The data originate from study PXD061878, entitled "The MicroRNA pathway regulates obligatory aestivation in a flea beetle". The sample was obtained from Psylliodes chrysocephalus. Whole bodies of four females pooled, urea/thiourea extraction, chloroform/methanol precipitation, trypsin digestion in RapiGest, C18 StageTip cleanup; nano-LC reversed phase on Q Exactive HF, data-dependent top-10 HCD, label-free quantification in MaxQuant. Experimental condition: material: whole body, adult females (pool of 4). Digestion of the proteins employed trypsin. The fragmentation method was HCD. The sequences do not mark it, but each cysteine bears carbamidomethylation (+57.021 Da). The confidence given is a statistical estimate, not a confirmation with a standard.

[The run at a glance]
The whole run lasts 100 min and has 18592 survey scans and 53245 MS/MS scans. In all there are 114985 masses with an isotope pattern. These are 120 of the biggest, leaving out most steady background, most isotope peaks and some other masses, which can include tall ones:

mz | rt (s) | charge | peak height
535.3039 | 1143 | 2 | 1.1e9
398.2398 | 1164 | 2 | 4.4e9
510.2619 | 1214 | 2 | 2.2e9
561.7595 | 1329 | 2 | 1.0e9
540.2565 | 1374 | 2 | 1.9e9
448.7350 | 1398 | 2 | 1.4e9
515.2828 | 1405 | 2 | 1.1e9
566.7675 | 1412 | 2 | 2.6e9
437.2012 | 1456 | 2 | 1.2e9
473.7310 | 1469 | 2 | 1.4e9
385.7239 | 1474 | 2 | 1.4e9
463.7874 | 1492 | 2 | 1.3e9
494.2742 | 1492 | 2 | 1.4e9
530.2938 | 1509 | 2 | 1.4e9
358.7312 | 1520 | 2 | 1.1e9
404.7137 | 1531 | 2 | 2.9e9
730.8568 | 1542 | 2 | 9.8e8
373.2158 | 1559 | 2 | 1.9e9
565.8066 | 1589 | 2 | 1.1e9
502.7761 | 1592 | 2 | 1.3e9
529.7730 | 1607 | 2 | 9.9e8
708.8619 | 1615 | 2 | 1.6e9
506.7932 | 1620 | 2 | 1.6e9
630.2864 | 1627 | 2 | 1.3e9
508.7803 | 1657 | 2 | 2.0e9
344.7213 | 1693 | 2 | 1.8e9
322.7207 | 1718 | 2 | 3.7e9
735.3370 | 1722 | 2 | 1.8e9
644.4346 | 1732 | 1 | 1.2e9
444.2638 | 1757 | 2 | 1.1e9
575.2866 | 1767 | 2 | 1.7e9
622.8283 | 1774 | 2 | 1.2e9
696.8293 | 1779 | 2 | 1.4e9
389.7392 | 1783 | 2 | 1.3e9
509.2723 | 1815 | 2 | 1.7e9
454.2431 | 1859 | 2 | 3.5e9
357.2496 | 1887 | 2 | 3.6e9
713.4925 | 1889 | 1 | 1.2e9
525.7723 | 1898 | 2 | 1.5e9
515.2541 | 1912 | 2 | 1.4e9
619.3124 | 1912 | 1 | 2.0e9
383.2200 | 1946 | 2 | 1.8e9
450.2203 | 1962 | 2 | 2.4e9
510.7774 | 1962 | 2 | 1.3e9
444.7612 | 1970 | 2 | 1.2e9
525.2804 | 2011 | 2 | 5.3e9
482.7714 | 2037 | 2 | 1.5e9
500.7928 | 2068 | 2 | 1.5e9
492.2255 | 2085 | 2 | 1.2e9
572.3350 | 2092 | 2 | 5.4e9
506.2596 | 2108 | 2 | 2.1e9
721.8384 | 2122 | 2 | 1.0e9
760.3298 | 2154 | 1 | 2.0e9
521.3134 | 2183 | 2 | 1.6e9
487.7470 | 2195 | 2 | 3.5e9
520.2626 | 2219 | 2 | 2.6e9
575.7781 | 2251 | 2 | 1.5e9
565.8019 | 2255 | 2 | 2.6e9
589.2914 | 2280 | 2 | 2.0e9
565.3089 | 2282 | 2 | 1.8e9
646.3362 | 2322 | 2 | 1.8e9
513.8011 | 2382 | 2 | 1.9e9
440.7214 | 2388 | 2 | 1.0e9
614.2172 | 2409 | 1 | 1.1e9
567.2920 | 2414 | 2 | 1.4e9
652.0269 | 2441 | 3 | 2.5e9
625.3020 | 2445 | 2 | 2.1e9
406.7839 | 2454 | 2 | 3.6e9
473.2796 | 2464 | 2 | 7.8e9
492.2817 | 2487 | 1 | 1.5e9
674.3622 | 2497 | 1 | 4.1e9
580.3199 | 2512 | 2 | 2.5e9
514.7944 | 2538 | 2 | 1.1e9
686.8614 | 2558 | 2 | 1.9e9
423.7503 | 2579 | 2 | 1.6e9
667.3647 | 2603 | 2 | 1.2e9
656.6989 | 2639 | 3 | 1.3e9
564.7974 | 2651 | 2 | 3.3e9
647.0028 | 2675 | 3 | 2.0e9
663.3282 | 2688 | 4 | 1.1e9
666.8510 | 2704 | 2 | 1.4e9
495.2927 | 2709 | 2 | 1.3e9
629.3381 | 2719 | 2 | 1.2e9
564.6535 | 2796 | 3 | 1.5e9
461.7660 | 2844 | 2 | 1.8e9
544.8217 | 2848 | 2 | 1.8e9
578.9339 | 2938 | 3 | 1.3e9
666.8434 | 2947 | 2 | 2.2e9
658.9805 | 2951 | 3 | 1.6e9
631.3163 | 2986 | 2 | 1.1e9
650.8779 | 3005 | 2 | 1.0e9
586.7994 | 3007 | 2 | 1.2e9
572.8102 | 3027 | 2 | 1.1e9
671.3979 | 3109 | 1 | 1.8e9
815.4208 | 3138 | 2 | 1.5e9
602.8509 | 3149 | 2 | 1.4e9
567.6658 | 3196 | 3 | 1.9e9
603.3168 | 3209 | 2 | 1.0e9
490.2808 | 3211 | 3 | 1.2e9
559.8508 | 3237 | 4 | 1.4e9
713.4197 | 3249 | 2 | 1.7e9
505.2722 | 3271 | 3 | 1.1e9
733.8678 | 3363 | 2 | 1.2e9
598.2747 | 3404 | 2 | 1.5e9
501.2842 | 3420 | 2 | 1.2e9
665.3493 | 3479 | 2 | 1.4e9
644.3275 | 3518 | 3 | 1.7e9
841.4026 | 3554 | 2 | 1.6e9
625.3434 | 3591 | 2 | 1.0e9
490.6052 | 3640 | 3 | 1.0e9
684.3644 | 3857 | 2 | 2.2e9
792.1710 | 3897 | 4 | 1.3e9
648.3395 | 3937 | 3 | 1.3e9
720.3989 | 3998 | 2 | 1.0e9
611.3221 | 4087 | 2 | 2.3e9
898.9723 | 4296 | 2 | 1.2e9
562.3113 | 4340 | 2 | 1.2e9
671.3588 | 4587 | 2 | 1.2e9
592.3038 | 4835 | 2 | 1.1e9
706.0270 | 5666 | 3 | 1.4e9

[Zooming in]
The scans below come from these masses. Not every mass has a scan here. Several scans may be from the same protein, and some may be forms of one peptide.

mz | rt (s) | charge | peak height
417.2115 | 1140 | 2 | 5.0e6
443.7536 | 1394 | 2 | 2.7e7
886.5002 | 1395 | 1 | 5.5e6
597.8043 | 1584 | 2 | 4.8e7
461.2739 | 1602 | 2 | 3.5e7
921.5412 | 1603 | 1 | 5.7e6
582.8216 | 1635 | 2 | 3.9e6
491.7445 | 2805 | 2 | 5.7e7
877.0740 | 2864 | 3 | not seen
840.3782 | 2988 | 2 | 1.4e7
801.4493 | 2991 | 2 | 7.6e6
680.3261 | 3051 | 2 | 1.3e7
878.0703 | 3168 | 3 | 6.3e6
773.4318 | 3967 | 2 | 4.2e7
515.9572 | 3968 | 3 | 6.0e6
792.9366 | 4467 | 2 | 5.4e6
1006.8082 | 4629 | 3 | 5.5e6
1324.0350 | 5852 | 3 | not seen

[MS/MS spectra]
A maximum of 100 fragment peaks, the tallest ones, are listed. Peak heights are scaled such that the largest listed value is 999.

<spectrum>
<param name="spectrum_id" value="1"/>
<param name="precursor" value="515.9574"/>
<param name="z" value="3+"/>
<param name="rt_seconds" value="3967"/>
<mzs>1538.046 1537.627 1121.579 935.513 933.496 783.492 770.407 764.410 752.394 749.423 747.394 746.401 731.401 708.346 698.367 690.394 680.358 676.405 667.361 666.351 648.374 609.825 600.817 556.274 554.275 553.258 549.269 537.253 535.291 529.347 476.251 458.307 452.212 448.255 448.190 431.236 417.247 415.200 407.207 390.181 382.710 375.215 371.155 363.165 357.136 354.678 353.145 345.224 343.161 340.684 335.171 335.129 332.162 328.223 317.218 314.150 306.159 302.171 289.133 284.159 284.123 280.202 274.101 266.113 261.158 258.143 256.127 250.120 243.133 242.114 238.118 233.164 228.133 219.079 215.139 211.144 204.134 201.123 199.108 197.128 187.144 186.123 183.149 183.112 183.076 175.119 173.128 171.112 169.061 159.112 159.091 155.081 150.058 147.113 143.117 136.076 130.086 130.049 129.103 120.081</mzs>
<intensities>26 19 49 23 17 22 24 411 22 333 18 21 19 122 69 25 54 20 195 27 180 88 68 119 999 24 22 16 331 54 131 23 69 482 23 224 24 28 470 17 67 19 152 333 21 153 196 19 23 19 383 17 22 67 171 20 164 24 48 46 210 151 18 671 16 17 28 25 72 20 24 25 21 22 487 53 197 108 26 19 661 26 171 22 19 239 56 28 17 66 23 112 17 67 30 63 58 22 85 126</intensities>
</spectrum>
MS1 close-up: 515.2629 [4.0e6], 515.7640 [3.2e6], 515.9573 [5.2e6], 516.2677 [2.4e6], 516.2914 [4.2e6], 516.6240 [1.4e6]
Leading candidate: TLLPGESVTLSMLGK
Confidence: very high, 99%
Alternatives: nothing close
Protein: Uncharacterized protein (PSYICH_LOCUS2528, A0A9P0G8X2)
Identified fragments: y1-H2O 129.103, y1-NH3 130.086, y1 147.113, y3++ 159.112, y2-H2O 186.123, a2 187.144, b2-H2O 197.128, y2 204.134, b2 215.139, internal PGE-H2O 266.113, internal GES 274.101, internal PGE 284.123, internal TLS-H2O 284.159, internal TLS 302.171, y3 317.218, b3 328.223, internal LSM 332.162, internal PGES 371.155, y7++ 375.215, y4-NH3 431.236, y4 448.255, y5 535.291, y12-H2O++ 600.817, y12++ 609.825, y6 648.374, b7-H2O 680.358, b7 698.367, y7 749.423, y11 1121.579

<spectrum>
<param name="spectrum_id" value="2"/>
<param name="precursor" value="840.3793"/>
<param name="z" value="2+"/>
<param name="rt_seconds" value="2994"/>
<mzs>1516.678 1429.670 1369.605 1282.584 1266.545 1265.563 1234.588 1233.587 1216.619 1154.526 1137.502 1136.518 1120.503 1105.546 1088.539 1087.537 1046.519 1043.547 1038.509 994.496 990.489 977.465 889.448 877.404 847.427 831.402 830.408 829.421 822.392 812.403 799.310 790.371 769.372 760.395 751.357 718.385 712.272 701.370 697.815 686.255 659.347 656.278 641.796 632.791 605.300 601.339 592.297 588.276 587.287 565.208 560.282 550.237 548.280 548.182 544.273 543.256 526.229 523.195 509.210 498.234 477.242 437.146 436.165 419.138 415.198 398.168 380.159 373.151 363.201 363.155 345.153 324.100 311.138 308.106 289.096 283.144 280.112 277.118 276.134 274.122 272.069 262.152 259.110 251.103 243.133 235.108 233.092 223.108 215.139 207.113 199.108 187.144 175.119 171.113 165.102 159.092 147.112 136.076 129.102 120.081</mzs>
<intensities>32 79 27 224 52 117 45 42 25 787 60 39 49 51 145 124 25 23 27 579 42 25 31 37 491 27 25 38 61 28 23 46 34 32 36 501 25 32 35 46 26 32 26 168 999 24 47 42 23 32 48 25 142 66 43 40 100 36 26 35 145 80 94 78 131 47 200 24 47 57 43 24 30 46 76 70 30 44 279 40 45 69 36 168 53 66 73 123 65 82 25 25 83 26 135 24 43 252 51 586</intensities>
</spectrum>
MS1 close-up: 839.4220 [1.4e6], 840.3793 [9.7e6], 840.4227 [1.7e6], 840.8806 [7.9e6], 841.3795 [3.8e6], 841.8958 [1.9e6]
Leading candidate: YSFQCFEIGANTSR
Confidence: very high, 99%
Alternatives: nothing close
Protein: Uncharacterized protein (PSYICH_LOCUS2528, A0A9P0G8X2)
Identified fragments: F immonium 120.081, Y immonium 136.076, internal IG 171.113, y1 175.119, internal SF-CO 207.113, internal EI-CO 215.139, a2 223.108, b2-H2O 233.092, internal SF 235.108, internal EI 243.133, b2 251.103, internal FE-H2O 259.110, y2 262.152, internal FQ 276.134, internal FE 277.118, internal CF-CO 280.112, internal QC 289.096, internal CF 308.106, y3 363.201, b3-H2O 380.159, b3 398.168, internal CFE-H2O 419.138, internal FQC 436.165, internal CFE 437.146, y4 477.242, a4 498.234, internal SFQC 523.195, b4 526.229, y5 548.280, internal CFEI 550.237, internal QCFE 565.208, y6-H2O 587.287, y6-NH3 588.276, y6 605.300, y11-H2O++ 632.791, y11++ 641.796, b5 686.255, y7 718.385, y8-H2O 829.421, y8-NH3 830.408, y8 847.427, y9-NH3 977.465, y9 994.496, y10-H2O 1136.518, y10-NH3 1137.502, y10 1154.526, y11-NH3 1265.563, y11 1282.584, y13 1516.678

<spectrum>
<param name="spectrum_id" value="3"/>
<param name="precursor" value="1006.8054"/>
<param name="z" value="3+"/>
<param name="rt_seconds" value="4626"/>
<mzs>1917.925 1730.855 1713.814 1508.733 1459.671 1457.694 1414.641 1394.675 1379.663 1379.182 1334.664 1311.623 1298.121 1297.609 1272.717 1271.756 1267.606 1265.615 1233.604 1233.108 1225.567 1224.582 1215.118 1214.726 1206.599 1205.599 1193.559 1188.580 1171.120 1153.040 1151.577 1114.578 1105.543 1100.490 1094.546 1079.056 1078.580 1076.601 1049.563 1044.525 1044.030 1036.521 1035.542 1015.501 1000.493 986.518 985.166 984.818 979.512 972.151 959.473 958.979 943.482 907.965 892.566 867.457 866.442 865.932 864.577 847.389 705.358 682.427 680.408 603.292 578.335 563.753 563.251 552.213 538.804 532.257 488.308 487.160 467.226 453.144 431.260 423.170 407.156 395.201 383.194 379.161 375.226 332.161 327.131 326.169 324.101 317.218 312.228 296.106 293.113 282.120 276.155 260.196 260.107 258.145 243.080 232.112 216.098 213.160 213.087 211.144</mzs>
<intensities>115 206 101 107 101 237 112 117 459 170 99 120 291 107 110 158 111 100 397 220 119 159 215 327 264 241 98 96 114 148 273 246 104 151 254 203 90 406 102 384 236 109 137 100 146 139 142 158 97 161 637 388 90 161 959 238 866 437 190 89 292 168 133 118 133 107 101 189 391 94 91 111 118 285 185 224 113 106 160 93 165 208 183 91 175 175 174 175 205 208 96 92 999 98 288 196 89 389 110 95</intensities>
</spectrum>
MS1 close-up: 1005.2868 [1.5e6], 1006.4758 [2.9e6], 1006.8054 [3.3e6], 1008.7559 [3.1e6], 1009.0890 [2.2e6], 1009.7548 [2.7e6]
Leading candidate: VCYEYNTGIWPETRPDYFFFNIGK selected as M+2
Confidence: high, 95%
Alternatives: nothing close
Protein: Uncharacterized protein (PSYICH_LOCUS2528, A0A9P0G8X2)
Identified fragments: a2 232.112, b2 260.107, y3 317.218, internal YNT 379.161, internal EYN 407.156, b3 423.170, y4 431.260, internal CYE 453.144, b4 552.213, y5 578.335, y14++ 865.932, y14++ isotope 866.442, y15++ 958.979, y15++ isotope 959.473, y16++ 1015.501, y8 1035.542, y17++ 1044.030, y17++ isotope 1044.525, y18++ 1094.546, b9 1100.490, y19++ 1151.577, y20-NH3++ 1224.582, y20++ 1233.108, y20++ isotope 1233.604, y21++ 1297.609, y21++ isotope 1298.121, y14-NH3 1713.814, y14 1730.855

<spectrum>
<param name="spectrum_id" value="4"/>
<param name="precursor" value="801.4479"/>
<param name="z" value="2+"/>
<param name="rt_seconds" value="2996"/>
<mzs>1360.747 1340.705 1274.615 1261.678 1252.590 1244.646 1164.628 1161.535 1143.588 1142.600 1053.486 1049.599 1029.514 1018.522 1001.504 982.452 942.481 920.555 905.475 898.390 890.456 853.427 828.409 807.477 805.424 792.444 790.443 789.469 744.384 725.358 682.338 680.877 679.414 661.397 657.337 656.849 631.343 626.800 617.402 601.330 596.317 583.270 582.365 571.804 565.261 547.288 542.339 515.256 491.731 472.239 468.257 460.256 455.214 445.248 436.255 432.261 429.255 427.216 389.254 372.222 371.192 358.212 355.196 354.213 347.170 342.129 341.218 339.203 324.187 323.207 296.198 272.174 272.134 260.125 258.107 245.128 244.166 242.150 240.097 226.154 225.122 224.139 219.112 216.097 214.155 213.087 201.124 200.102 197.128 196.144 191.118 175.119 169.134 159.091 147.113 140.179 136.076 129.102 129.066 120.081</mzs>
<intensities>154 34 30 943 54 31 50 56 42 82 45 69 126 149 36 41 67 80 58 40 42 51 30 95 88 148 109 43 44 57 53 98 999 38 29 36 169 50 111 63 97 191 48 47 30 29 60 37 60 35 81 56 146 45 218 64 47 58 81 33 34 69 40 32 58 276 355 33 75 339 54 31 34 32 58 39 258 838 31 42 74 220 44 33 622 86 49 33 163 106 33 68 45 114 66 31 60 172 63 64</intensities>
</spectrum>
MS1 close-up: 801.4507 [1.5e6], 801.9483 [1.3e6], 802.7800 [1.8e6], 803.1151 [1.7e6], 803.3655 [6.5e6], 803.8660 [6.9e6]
Leading candidate: QIVPDEIQPPLQPK
Confidence: very high, 99%
Alternatives: nothing close
Protein: Uncharacterized protein (PSYICH_LOCUS2528, A0A9P0G8X2)
Identified fragments: y1-H2O 129.102, y1 147.113, internal VP-CO 169.134, internal VP 197.128, internal PD 213.087, a2 214.155, b2-H2O 224.139, b2-NH3 225.122, y2-H2O 226.154, b2 242.150, y2 244.166, b3-H2O 323.207, internal IQP 339.203, b3 341.218, internal PDE 342.129, y3-H2O 354.213, y3-NH3 355.196, internal EIQ 371.192, y3 372.222, internal IQPP 436.255, internal PDEI 455.214, y5 582.365, internal PDEIQ 583.270, y11++ 631.343, y6 679.414, y12++ 680.877, b6 682.338, y7-NH3 790.443, parent-H2O++ 792.444, y7 807.477, b8-H2O 905.475, y8 920.555, y9 1049.599, y10 1164.628, y11-NH3 1244.646, y11 1261.678, y12 1360.747

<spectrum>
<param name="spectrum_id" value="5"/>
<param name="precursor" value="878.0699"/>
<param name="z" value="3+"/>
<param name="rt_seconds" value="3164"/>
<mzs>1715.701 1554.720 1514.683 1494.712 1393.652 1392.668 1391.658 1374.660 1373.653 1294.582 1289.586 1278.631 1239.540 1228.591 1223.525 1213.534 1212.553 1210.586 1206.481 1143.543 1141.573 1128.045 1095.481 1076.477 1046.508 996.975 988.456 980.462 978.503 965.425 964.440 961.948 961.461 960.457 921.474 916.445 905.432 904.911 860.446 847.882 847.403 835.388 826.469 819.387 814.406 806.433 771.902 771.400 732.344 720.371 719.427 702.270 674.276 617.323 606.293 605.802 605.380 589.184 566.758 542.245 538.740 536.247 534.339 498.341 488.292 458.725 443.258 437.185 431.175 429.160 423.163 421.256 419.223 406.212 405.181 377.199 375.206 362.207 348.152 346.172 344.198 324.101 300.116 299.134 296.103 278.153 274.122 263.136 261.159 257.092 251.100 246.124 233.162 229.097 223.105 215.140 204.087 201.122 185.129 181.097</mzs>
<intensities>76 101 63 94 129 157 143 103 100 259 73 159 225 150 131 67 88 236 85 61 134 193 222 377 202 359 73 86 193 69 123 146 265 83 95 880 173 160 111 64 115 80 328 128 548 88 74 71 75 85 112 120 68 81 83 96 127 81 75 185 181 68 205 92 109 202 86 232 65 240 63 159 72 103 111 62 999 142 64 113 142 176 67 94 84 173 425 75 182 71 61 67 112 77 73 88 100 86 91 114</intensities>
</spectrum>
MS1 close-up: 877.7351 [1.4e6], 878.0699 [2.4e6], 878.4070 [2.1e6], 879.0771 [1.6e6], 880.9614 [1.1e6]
Leading candidate: ALVHIANSN[Deamidated]GYSYYCPSDEIPMK selected as M+2
Confidence: high, 85%
Alternatives: nothing close
Protein: Uncharacterized protein (PSYICH_LOCUS2528, A0A9P0G8X2)
Identified fragments: b2 185.129, y2 278.153, y3 375.206, b4 421.256, internal PSDE 429.160, y8++ 458.725, y4 488.292, b5 534.339, y9++ 538.740, internal PSDEI 542.245, b6 605.380, b12-H2O++ 605.802, b12-NH3++ 606.293, b7 719.427, y7 819.387, y8 916.445, b9 921.474, b10-NH3 961.461, b10 978.503, y9 1076.477, b11 1141.573, b12-H2O 1210.586, y21++ 1223.525, b12 1228.591, y10 1239.540, b13-H2O 1373.653, b13-H2O isotope 1374.660, b13 1391.658, b13 isotope 1392.668, b14 1554.720

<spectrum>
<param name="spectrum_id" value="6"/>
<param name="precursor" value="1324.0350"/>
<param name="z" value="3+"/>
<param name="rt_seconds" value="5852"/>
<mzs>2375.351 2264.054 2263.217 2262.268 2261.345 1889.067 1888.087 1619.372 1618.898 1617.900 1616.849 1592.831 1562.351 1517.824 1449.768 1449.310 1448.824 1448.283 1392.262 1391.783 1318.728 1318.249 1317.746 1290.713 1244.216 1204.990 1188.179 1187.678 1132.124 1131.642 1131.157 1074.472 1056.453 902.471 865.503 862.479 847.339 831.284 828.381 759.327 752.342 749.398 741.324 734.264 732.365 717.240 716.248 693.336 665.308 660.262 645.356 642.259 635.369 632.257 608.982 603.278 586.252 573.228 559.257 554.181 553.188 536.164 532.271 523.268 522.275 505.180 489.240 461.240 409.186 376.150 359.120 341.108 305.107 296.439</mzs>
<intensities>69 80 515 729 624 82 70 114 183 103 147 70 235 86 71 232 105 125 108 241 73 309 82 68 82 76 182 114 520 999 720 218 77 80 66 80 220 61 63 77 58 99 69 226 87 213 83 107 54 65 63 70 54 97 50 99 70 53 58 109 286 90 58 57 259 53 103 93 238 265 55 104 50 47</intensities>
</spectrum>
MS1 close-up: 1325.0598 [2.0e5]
Leading candidate: EDNPDYININFFLIPLYSAIVN[Deamidated]LKLFFYQFGIK
Confidence: moderate, 80%
Alternatives: nothing close
Protein: Uncharacterized protein (PSYICH_LOCUS2528, A0A9P0G8X2), if the peptide is right
Identified fragments: b3-H2O 341.108, b3 359.120, internal PDY 376.150, internal NFF 409.186, internal PLYS 461.240, b5-H2O 553.188, b5-NH3 554.181, internal PDYIN 603.278, internal PLYSAI 645.356, b6-H2O 716.248, b6-NH3 717.240, b6 734.264, b7 847.339, y7 902.471, b9-H2O 1056.453, b9 1074.472, y19++ 1131.642, y20++ 1188.179, y10 1290.713, y22++ 1318.249, y23++ 1391.783, y24++ 1448.824, y26++ 1562.351, y13 1617.900, y27++ 1618.898, y16 1889.067, y19 2262.268, y20 2375.351

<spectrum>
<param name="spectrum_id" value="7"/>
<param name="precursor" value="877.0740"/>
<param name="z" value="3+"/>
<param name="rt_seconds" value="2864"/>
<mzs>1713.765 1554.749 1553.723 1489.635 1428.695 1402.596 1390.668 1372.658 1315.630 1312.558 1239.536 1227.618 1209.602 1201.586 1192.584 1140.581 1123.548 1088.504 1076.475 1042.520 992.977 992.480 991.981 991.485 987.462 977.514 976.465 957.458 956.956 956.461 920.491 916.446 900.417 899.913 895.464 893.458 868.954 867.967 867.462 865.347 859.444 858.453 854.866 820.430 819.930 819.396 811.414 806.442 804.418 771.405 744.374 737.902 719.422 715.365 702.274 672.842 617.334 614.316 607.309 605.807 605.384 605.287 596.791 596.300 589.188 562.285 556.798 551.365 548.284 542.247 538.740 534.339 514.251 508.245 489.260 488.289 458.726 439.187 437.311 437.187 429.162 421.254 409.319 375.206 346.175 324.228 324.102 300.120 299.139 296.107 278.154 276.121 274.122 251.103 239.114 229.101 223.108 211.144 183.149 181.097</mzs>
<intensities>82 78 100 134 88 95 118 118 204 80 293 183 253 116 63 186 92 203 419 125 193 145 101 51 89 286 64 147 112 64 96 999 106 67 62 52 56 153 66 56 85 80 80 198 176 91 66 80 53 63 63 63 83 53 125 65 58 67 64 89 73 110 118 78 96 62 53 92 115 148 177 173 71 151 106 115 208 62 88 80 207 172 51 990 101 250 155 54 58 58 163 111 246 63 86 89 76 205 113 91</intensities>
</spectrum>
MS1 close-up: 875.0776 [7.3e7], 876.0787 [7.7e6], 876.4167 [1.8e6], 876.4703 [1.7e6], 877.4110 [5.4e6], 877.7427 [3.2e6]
Leading candidate: ALVHIANSNGYSYYCPSDEIPMK
Confidence: very high, 99%
Alternatives: nothing close
Protein: Uncharacterized protein (PSYICH_LOCUS2528, A0A9P0G8X2)
Identified fragments: internal IP-CO 183.149, internal IP 211.144, internal YS-CO 223.108, internal PM 229.101, internal YS 251.103, y2 278.154, internal YC-CO 296.107, internal PSD 300.120, internal YC 324.102, y3 375.206, b4 421.254, internal PSDE 429.162, y8++ 458.726, y4 488.289, b10++ 489.260, b5 534.339, y9++ 538.740, internal PSDEI 542.247, b11-NH3++ 562.285, b6 605.384, b12-NH3++ 605.807, b12++ 614.316, y5 617.334, b7 719.422, b8 806.442, y7 819.396, y8 916.446, b9 920.491, b10 977.514, y9 1076.475, b11-NH3 1123.548, b11 1140.581, b12-H2O 1209.602, b12 1227.618, y10 1239.536, b13-H2O 1372.658, b13 1390.668, y11 1402.596, y12 1489.635, b14 1553.723, b15 1713.765

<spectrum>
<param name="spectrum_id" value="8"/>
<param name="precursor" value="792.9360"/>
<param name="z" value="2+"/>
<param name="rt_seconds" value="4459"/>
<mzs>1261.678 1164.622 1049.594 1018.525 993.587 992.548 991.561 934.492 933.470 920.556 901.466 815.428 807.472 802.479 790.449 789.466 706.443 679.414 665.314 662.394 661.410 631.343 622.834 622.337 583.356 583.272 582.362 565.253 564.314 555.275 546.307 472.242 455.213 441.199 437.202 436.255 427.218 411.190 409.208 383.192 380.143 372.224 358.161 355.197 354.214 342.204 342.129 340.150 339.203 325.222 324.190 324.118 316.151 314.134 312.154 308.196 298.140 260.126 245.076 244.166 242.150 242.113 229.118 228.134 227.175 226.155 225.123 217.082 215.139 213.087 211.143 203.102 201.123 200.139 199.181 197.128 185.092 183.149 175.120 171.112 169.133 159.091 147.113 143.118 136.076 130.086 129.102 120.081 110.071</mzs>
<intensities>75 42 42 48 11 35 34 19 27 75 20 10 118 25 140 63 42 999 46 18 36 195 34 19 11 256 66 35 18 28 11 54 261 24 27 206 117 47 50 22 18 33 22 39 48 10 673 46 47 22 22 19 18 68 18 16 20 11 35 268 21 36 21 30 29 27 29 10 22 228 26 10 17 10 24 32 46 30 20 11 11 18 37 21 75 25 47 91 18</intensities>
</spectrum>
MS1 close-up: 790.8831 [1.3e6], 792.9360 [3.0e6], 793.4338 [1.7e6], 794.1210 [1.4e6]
Against scan 4, the neutral mass is about 17.02 Da lighter. The peaks in common include that scan's y5, y6, y7, y8, y9, y10, y11 and y11++. Moved by the same mass: scan 4's b2 to 225.123, b3 to 324.190, b6 to 665.314.
Leading candidate: [Gln->pyro-Glu]-QIVPDEIQPPLQPK
Confidence: very high, 99%
Alternatives: nothing close
Protein: Uncharacterized protein (PSYICH_LOCUS2528, A0A9P0G8X2)
Identified fragments: y1-H2O 129.102, y1-NH3 130.086, y1 147.113, internal PL-CO 183.149, internal PD-CO 185.092, a2 197.128, internal PL 211.143, internal PD 213.087, internal DE-CO 217.082, b2 225.123, y2-H2O 226.155, internal IQ 242.150, y2 244.166, internal DE 245.076, internal PPL 308.196, internal VPD 312.154, internal PDE-H2O 324.118, b3 324.190, internal IQP 339.203, internal DEI-H2O 340.150, internal PDE 342.129, y3-H2O 354.214, y3-NH3 355.197, internal DEI 358.161, y3 372.224, internal IQPP 436.255, internal VPDE 441.199, internal PDEI 455.213, y5 582.362, internal PDEIQ 583.272, y11-H2O++ 622.337, y11-NH3++ 622.834, y11++ 631.343, y6-NH3 662.394, b6 665.314, y6 679.414, y7-NH3 790.449, y7 807.472, y8 920.556, y9 1049.594, y10 1164.622, y11 1261.678

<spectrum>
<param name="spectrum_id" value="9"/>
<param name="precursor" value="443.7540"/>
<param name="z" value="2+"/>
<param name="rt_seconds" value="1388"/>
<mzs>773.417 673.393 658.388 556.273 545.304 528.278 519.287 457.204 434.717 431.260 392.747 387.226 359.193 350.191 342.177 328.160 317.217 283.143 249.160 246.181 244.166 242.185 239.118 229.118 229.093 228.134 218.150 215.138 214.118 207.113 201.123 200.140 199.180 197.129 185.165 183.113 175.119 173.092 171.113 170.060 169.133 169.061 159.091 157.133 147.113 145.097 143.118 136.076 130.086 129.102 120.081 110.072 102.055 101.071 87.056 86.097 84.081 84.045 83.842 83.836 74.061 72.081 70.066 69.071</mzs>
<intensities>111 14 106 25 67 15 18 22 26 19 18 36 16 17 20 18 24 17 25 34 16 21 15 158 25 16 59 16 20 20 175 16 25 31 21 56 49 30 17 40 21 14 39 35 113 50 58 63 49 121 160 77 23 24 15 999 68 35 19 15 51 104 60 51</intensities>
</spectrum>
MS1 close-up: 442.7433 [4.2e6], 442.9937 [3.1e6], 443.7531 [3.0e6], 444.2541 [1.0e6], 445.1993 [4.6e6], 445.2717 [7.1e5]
Leading candidate: IDINNVAK
Confidence: very high, 99%
Alternatives: nothing close
Protein: Uncharacterized protein (PSYICH_LOCUS2528, A0A9P0G8X2)
Identified fragments: V immonium 72.081, K-NH3 immonium 84.081, L/I immonium 86.097, N immonium 87.056, y1-H2O 129.102, y1-NH3 130.086, internal VA-CO 143.118, y1 147.113, internal VA 171.113, y2-H2O 200.140, a2 201.123, internal NV 214.118, y2 218.150, internal IN 228.134, internal NN 229.093, b2 229.118, y3 317.217, internal NNV 328.160, internal INN 342.177, y4 431.260, internal DINN 457.204, y5-NH3 528.278, y5 545.304, y6 658.388, y7 773.417

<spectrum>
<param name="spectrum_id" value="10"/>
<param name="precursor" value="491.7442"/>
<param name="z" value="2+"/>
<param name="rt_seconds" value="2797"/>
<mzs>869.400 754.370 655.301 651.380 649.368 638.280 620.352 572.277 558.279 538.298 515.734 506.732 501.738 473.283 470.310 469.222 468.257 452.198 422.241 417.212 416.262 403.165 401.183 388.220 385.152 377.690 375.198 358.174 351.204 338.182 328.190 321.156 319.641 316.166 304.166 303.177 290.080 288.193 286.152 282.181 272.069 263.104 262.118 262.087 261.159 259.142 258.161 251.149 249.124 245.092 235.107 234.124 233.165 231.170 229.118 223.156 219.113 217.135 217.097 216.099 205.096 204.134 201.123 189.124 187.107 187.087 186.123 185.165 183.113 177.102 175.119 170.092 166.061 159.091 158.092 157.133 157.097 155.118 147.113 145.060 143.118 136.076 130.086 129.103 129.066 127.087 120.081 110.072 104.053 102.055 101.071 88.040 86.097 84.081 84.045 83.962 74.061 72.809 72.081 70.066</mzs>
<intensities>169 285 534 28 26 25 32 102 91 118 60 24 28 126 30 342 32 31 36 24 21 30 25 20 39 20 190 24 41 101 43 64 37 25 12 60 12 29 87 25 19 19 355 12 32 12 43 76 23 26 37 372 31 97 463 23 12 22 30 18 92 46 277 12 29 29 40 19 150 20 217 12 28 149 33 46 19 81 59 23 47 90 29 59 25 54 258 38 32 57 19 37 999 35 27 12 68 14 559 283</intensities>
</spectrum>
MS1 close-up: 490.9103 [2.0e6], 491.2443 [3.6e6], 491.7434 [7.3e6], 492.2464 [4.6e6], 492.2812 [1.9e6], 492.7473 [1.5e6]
Leading candidate: LDVWMYR
Confidence: very high, 99%
Alternatives: nothing close
Protein: Uncharacterized protein (PSYICH_LOCUS2528, A0A9P0G8X2)
Identified fragments: V immonium 72.081, L/I immonium 86.097, D immonium 88.040, M immonium 104.053, Y immonium 136.076, y1-NH3 158.092, W immonium 159.091, y1 175.119, a2 201.123, b2 229.118, internal VW-CO 258.161, internal VW 286.152, y4-NH3++ 319.641, y2-NH3 321.156, b3 328.190, y2 338.182, y5++ 377.690, internal DVW 401.183, y3-NH3 452.198, y3 469.222, y4-NH3 638.280, y4 655.301, y5 754.370, y6 869.400

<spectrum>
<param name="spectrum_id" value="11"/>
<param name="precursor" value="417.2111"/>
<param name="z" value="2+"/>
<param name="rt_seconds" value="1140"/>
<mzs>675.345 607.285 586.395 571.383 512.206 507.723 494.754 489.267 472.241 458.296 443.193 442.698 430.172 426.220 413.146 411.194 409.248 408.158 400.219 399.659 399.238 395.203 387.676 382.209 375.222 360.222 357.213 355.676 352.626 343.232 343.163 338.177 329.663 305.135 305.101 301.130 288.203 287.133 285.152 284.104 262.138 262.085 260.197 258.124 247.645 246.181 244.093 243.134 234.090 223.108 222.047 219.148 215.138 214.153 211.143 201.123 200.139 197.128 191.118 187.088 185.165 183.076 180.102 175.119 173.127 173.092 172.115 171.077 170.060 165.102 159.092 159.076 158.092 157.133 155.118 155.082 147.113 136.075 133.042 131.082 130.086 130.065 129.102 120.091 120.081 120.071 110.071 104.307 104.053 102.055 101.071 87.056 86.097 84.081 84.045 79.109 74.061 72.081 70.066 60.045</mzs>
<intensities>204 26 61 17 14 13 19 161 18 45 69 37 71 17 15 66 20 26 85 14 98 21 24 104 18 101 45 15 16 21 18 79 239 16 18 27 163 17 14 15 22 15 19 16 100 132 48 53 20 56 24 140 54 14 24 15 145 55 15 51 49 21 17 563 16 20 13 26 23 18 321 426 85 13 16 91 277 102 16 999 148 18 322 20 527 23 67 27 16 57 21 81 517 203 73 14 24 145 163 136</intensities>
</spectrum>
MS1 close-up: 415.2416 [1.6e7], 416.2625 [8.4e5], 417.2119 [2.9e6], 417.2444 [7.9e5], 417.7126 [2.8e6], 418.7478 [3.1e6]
Leading candidate: SAWNEVK
Confidence: moderate, 80%
Alternatives: nothing close
Protein: Uncharacterized protein (PSYICH_LOCUS2528, A0A9P0G8X2), if the peptide is right
Identified fragments: a1 60.045, V immonium 72.081, E-H2O immonium 84.045, K-NH3 immonium 84.081, N immonium 87.056, E immonium 102.055, y1-H2O 129.102, y1-NH3 130.086, a2 131.082, y1 147.113, b2 159.076, W immonium 159.092, y2 246.181, y5-NH3++ 329.663, y5++ 338.177, internal NEV 343.163, y3-H2O 357.213, y3 375.222, internal WNE 430.172, y4-NH3 472.241, y4 489.267, y5 675.345

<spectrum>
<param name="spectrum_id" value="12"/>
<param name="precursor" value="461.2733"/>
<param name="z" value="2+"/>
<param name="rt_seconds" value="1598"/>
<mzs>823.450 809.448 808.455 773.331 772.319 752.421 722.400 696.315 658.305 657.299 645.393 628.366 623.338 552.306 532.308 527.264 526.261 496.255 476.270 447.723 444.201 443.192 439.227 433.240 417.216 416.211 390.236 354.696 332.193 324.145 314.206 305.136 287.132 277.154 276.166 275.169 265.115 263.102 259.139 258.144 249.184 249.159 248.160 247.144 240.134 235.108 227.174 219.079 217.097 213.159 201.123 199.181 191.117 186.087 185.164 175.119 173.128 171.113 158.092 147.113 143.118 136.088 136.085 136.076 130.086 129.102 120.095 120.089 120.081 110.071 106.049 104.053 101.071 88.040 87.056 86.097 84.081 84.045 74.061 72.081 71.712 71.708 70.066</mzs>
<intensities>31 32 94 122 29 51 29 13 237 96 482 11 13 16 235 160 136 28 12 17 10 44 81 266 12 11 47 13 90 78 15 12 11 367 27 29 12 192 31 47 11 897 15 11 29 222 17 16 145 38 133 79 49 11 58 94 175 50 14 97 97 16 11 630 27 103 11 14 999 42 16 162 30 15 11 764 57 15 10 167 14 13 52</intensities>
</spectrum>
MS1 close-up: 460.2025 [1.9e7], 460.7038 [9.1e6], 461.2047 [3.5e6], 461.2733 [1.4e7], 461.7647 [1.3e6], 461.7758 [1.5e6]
Leading candidate: LYLVTGQK
Confidence: very high, 99%
Alternatives: nothing close
Protein: Uncharacterized protein (PSYICH_LOCUS2528, A0A9P0G8X2)
Identified fragments: V immonium 72.081, T immonium 74.061, Q-NH3 immonium 84.045, K-NH3 immonium 84.081, L/I immonium 86.097, Q immonium 101.071, y1-H2O 129.102, y1-NH3 130.086, Y immonium 136.076, y1 147.113, internal GQ-CO 158.092, internal VT-CO 173.128, internal LV-CO 185.164, internal GQ 186.087, internal VT 201.123, internal LV 213.159, a2 249.159, y2-NH3 258.144, y2 275.169, b2 277.154, internal TGQ 287.132, internal LVT 314.206, y3 332.193, b3 390.236, y4-NH3 416.211, y4 433.240, y5 532.308, y6-NH3 628.366, y6 645.393, y7 808.455

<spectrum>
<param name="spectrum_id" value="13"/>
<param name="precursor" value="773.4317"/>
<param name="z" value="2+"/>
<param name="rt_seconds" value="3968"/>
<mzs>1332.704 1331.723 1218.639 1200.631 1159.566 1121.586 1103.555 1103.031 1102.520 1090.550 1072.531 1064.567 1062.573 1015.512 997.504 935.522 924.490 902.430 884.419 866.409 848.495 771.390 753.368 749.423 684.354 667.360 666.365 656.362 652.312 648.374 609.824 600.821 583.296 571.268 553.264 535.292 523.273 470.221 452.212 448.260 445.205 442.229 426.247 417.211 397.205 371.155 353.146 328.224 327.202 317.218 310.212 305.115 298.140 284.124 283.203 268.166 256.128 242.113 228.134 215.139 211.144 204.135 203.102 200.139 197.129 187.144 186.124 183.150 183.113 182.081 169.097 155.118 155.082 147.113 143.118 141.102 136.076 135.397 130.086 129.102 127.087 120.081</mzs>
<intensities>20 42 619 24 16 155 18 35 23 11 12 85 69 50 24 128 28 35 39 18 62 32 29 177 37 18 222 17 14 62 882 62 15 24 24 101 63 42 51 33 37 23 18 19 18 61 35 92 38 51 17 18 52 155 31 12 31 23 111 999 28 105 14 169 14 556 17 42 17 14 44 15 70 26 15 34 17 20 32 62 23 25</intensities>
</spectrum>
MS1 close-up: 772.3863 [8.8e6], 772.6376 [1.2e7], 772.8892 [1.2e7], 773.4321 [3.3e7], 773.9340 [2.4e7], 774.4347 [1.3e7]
Same neutral mass as scan 1, in a different charge state and at about the same time. Recurring here: scan 1's y2, y3, y4, y5, y6, y7, y11 and y12++.
Leading candidate: TLLPGESVTLSMLGK
Confidence: very high, 99%
Alternatives: nothing close
Protein: Uncharacterized protein (PSYICH_LOCUS2528, A0A9P0G8X2)
Identified fragments: internal PG-CO 127.087, y1-H2O 129.102, y1-NH3 130.086, y1 147.113, internal PG 155.082, internal LP-CO 183.150, y2-H2O 186.124, a2 187.144, b2-H2O 197.129, y2 204.135, internal LP 211.144, b2 215.139, internal LPG 268.166, internal PGE 284.124, b3-H2O 310.212, y3 317.218, b3 328.224, internal PGES 371.155, internal LPGE 397.205, y4 448.260, internal PGESV 470.221, y5 535.292, internal PGESVT 571.268, y12-H2O++ 600.821, y12++ 609.824, y6 648.374, y13++ 666.365, y7 749.423, y8 848.495, y9 935.522, y10 1064.567, y11 1121.586, y12-H2O 1200.631, y12 1218.639, y13 1331.723

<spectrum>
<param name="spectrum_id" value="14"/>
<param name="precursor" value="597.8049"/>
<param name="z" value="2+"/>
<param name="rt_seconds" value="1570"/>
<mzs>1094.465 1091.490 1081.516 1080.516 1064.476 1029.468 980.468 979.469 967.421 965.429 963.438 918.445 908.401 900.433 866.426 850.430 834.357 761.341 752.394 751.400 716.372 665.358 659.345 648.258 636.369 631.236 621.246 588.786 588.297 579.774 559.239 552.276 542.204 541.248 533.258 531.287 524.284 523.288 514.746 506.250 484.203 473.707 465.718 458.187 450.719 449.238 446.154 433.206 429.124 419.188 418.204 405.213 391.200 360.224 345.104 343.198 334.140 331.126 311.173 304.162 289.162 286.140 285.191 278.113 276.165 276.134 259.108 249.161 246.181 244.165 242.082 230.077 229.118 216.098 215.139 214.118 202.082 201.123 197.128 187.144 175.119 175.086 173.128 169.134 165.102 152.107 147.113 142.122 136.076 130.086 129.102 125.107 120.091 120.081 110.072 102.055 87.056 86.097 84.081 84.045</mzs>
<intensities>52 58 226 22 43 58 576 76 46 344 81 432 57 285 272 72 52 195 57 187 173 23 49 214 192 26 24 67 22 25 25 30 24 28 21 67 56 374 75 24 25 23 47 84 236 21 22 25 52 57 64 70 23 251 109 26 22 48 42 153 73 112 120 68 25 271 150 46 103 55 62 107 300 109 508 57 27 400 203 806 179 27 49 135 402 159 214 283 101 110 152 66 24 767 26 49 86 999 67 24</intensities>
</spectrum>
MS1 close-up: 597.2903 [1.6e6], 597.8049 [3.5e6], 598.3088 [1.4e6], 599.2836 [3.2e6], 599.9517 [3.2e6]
Leading candidate: LTNDDIYNVK
Confidence: very high, 99%
Alternatives: nothing close
Protein: Uncharacterized protein (PSYICH_LOCUS2528, A0A9P0G8X2)
Identified fragments: K-NH3 immonium 84.081, L/I immonium 86.097, N immonium 87.056, y1-H2O 129.102, y1-NH3 130.086, Y immonium 136.076, y1 147.113, a2 187.144, b2-H2O 197.128, b2 215.139, y2 246.181, b3-H2O 311.173, internal TND 331.126, y3-NH3 343.198, internal NDD 345.104, y3 360.224, internal IYN 391.200, internal TNDD 446.154, internal NDDI 458.187, y4 523.288, b5-NH3 542.204, b5 559.239, y5 636.369, y6 751.400, y7 866.426, y8-NH3 963.438, y8 980.468, y9 1081.516

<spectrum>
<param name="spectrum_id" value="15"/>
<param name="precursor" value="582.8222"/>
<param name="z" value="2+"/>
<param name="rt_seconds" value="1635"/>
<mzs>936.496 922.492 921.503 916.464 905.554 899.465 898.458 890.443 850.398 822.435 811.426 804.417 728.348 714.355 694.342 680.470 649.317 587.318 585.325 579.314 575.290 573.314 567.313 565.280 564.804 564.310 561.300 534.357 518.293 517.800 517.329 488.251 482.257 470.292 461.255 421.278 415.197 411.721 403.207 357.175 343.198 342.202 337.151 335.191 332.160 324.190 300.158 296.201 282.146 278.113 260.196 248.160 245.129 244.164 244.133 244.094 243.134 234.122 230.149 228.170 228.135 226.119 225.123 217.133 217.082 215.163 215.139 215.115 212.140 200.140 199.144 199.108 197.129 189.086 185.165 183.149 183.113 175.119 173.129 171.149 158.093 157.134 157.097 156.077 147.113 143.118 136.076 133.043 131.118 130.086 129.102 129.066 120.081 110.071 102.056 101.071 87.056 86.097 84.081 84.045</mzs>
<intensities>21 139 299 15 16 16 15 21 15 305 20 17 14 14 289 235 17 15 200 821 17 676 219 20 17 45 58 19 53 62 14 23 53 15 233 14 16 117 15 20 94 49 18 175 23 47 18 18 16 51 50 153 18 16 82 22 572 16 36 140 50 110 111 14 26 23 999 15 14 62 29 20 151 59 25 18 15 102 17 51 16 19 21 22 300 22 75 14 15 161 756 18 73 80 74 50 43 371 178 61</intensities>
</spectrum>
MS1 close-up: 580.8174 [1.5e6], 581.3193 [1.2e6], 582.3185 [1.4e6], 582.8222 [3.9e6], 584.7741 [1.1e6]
Leading candidate: EIVKDPFSTK selected as M+1
Confidence: very high, 99%
Alternatives: nothing close
Protein: Uncharacterized protein (PSYICH_LOCUS2528, A0A9P0G8X2)
Identified fragments: E-H2O immonium 84.045, K-NH3 immonium 84.081, L/I immonium 86.097, a1 102.056, F immonium 120.081, y1-H2O 129.102, y1-NH3 130.086, y1 147.113, internal ST 189.086, a2 215.139, internal PF-CO 217.133, b2-H2O 225.123, internal VK 228.170, y2-H2O 230.149, b2 243.134, internal PF 245.129, y2 248.160, b3-H2O 324.190, internal PFS 332.160, y3 335.191, b3 342.202, internal VKD 343.198, y7-NH3++ 403.207, y7++ 411.721, y8++ 461.255, b4 470.292, y4 482.257, internal KDPF 488.251, y9++ 517.800, y5-H2O 561.300, b5-H2O 567.313, parent-H2O++ 573.314, y5 579.314, b5 585.325, y6 694.342, y7-H2O 804.417, b7-H2O 811.426, y7 822.435, b8-H2O 898.458, b8-H2O isotope 899.465, y8 921.503

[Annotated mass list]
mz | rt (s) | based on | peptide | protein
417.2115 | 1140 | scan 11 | SAWNEVK (uncertain) | Uncharacterized protein (A0A9P0G8X2), if the peptide is right
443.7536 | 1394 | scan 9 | IDINNVAK | Uncharacterized protein (A0A9P0G8X2)
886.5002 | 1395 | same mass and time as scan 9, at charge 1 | IDINNVAK | Uncharacterized protein (A0A9P0G8X2)
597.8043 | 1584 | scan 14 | LTNDDIYNVK | Uncharacterized protein (A0A9P0G8X2)
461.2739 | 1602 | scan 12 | LYLVTGQK | Uncharacterized protein (A0A9P0G8X2)
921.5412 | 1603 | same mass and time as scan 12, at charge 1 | LYLVTGQK | Uncharacterized protein (A0A9P0G8X2)
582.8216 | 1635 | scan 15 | EIVKDPFSTK selected as M+1 | Uncharacterized protein (A0A9P0G8X2)
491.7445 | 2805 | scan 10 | LDVWMYR | Uncharacterized protein (A0A9P0G8X2)
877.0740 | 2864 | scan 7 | ALVHIANSNGYSYYCPSDEIPMK | Uncharacterized protein (A0A9P0G8X2)
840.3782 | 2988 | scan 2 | YSFQCFEIGANTSR | Uncharacterized protein (A0A9P0G8X2)
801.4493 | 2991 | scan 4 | QIVPDEIQPPLQPK | Uncharacterized protein (A0A9P0G8X2)
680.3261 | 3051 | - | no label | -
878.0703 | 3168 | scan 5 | ALVHIANSN[Deamidated]GYSYYCPSDEIPMK selected as M+2 | Uncharacterized protein (A0A9P0G8X2)
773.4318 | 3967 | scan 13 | TLLPGESVTLSMLGK | Uncharacterized protein (A0A9P0G8X2)
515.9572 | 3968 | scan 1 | TLLPGESVTLSMLGK | Uncharacterized protein (A0A9P0G8X2)
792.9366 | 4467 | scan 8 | [Gln->pyro-Glu]-QIVPDEIQPPLQPK | Uncharacterized protein (A0A9P0G8X2)
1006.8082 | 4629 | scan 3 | VCYEYNTGIWPETRPDYFFFNIGK selected as M+2 | Uncharacterized protein (A0A9P0G8X2)
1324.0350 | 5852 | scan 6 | EDNPDYININFFLIPLYSAIVN[Deamidated]LKLFFYQFGIK (uncertain) | Uncharacterized protein (A0A9P0G8X2), if the peptide is right

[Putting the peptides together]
- Scans 1, 2, 3, 4, 5, 7, 8, 9, 10, 12, 13, 14 and 15: 10 peptides of Uncharacterized protein (PSYICH_LOCUS2528, A0A9P0G8X2). These scans cover residues 4-41, 64-86, 95-125, 269-278, 340-349, 372-385 and 397-403 of its 518 residues. Scans 6 and 11 may belong here too.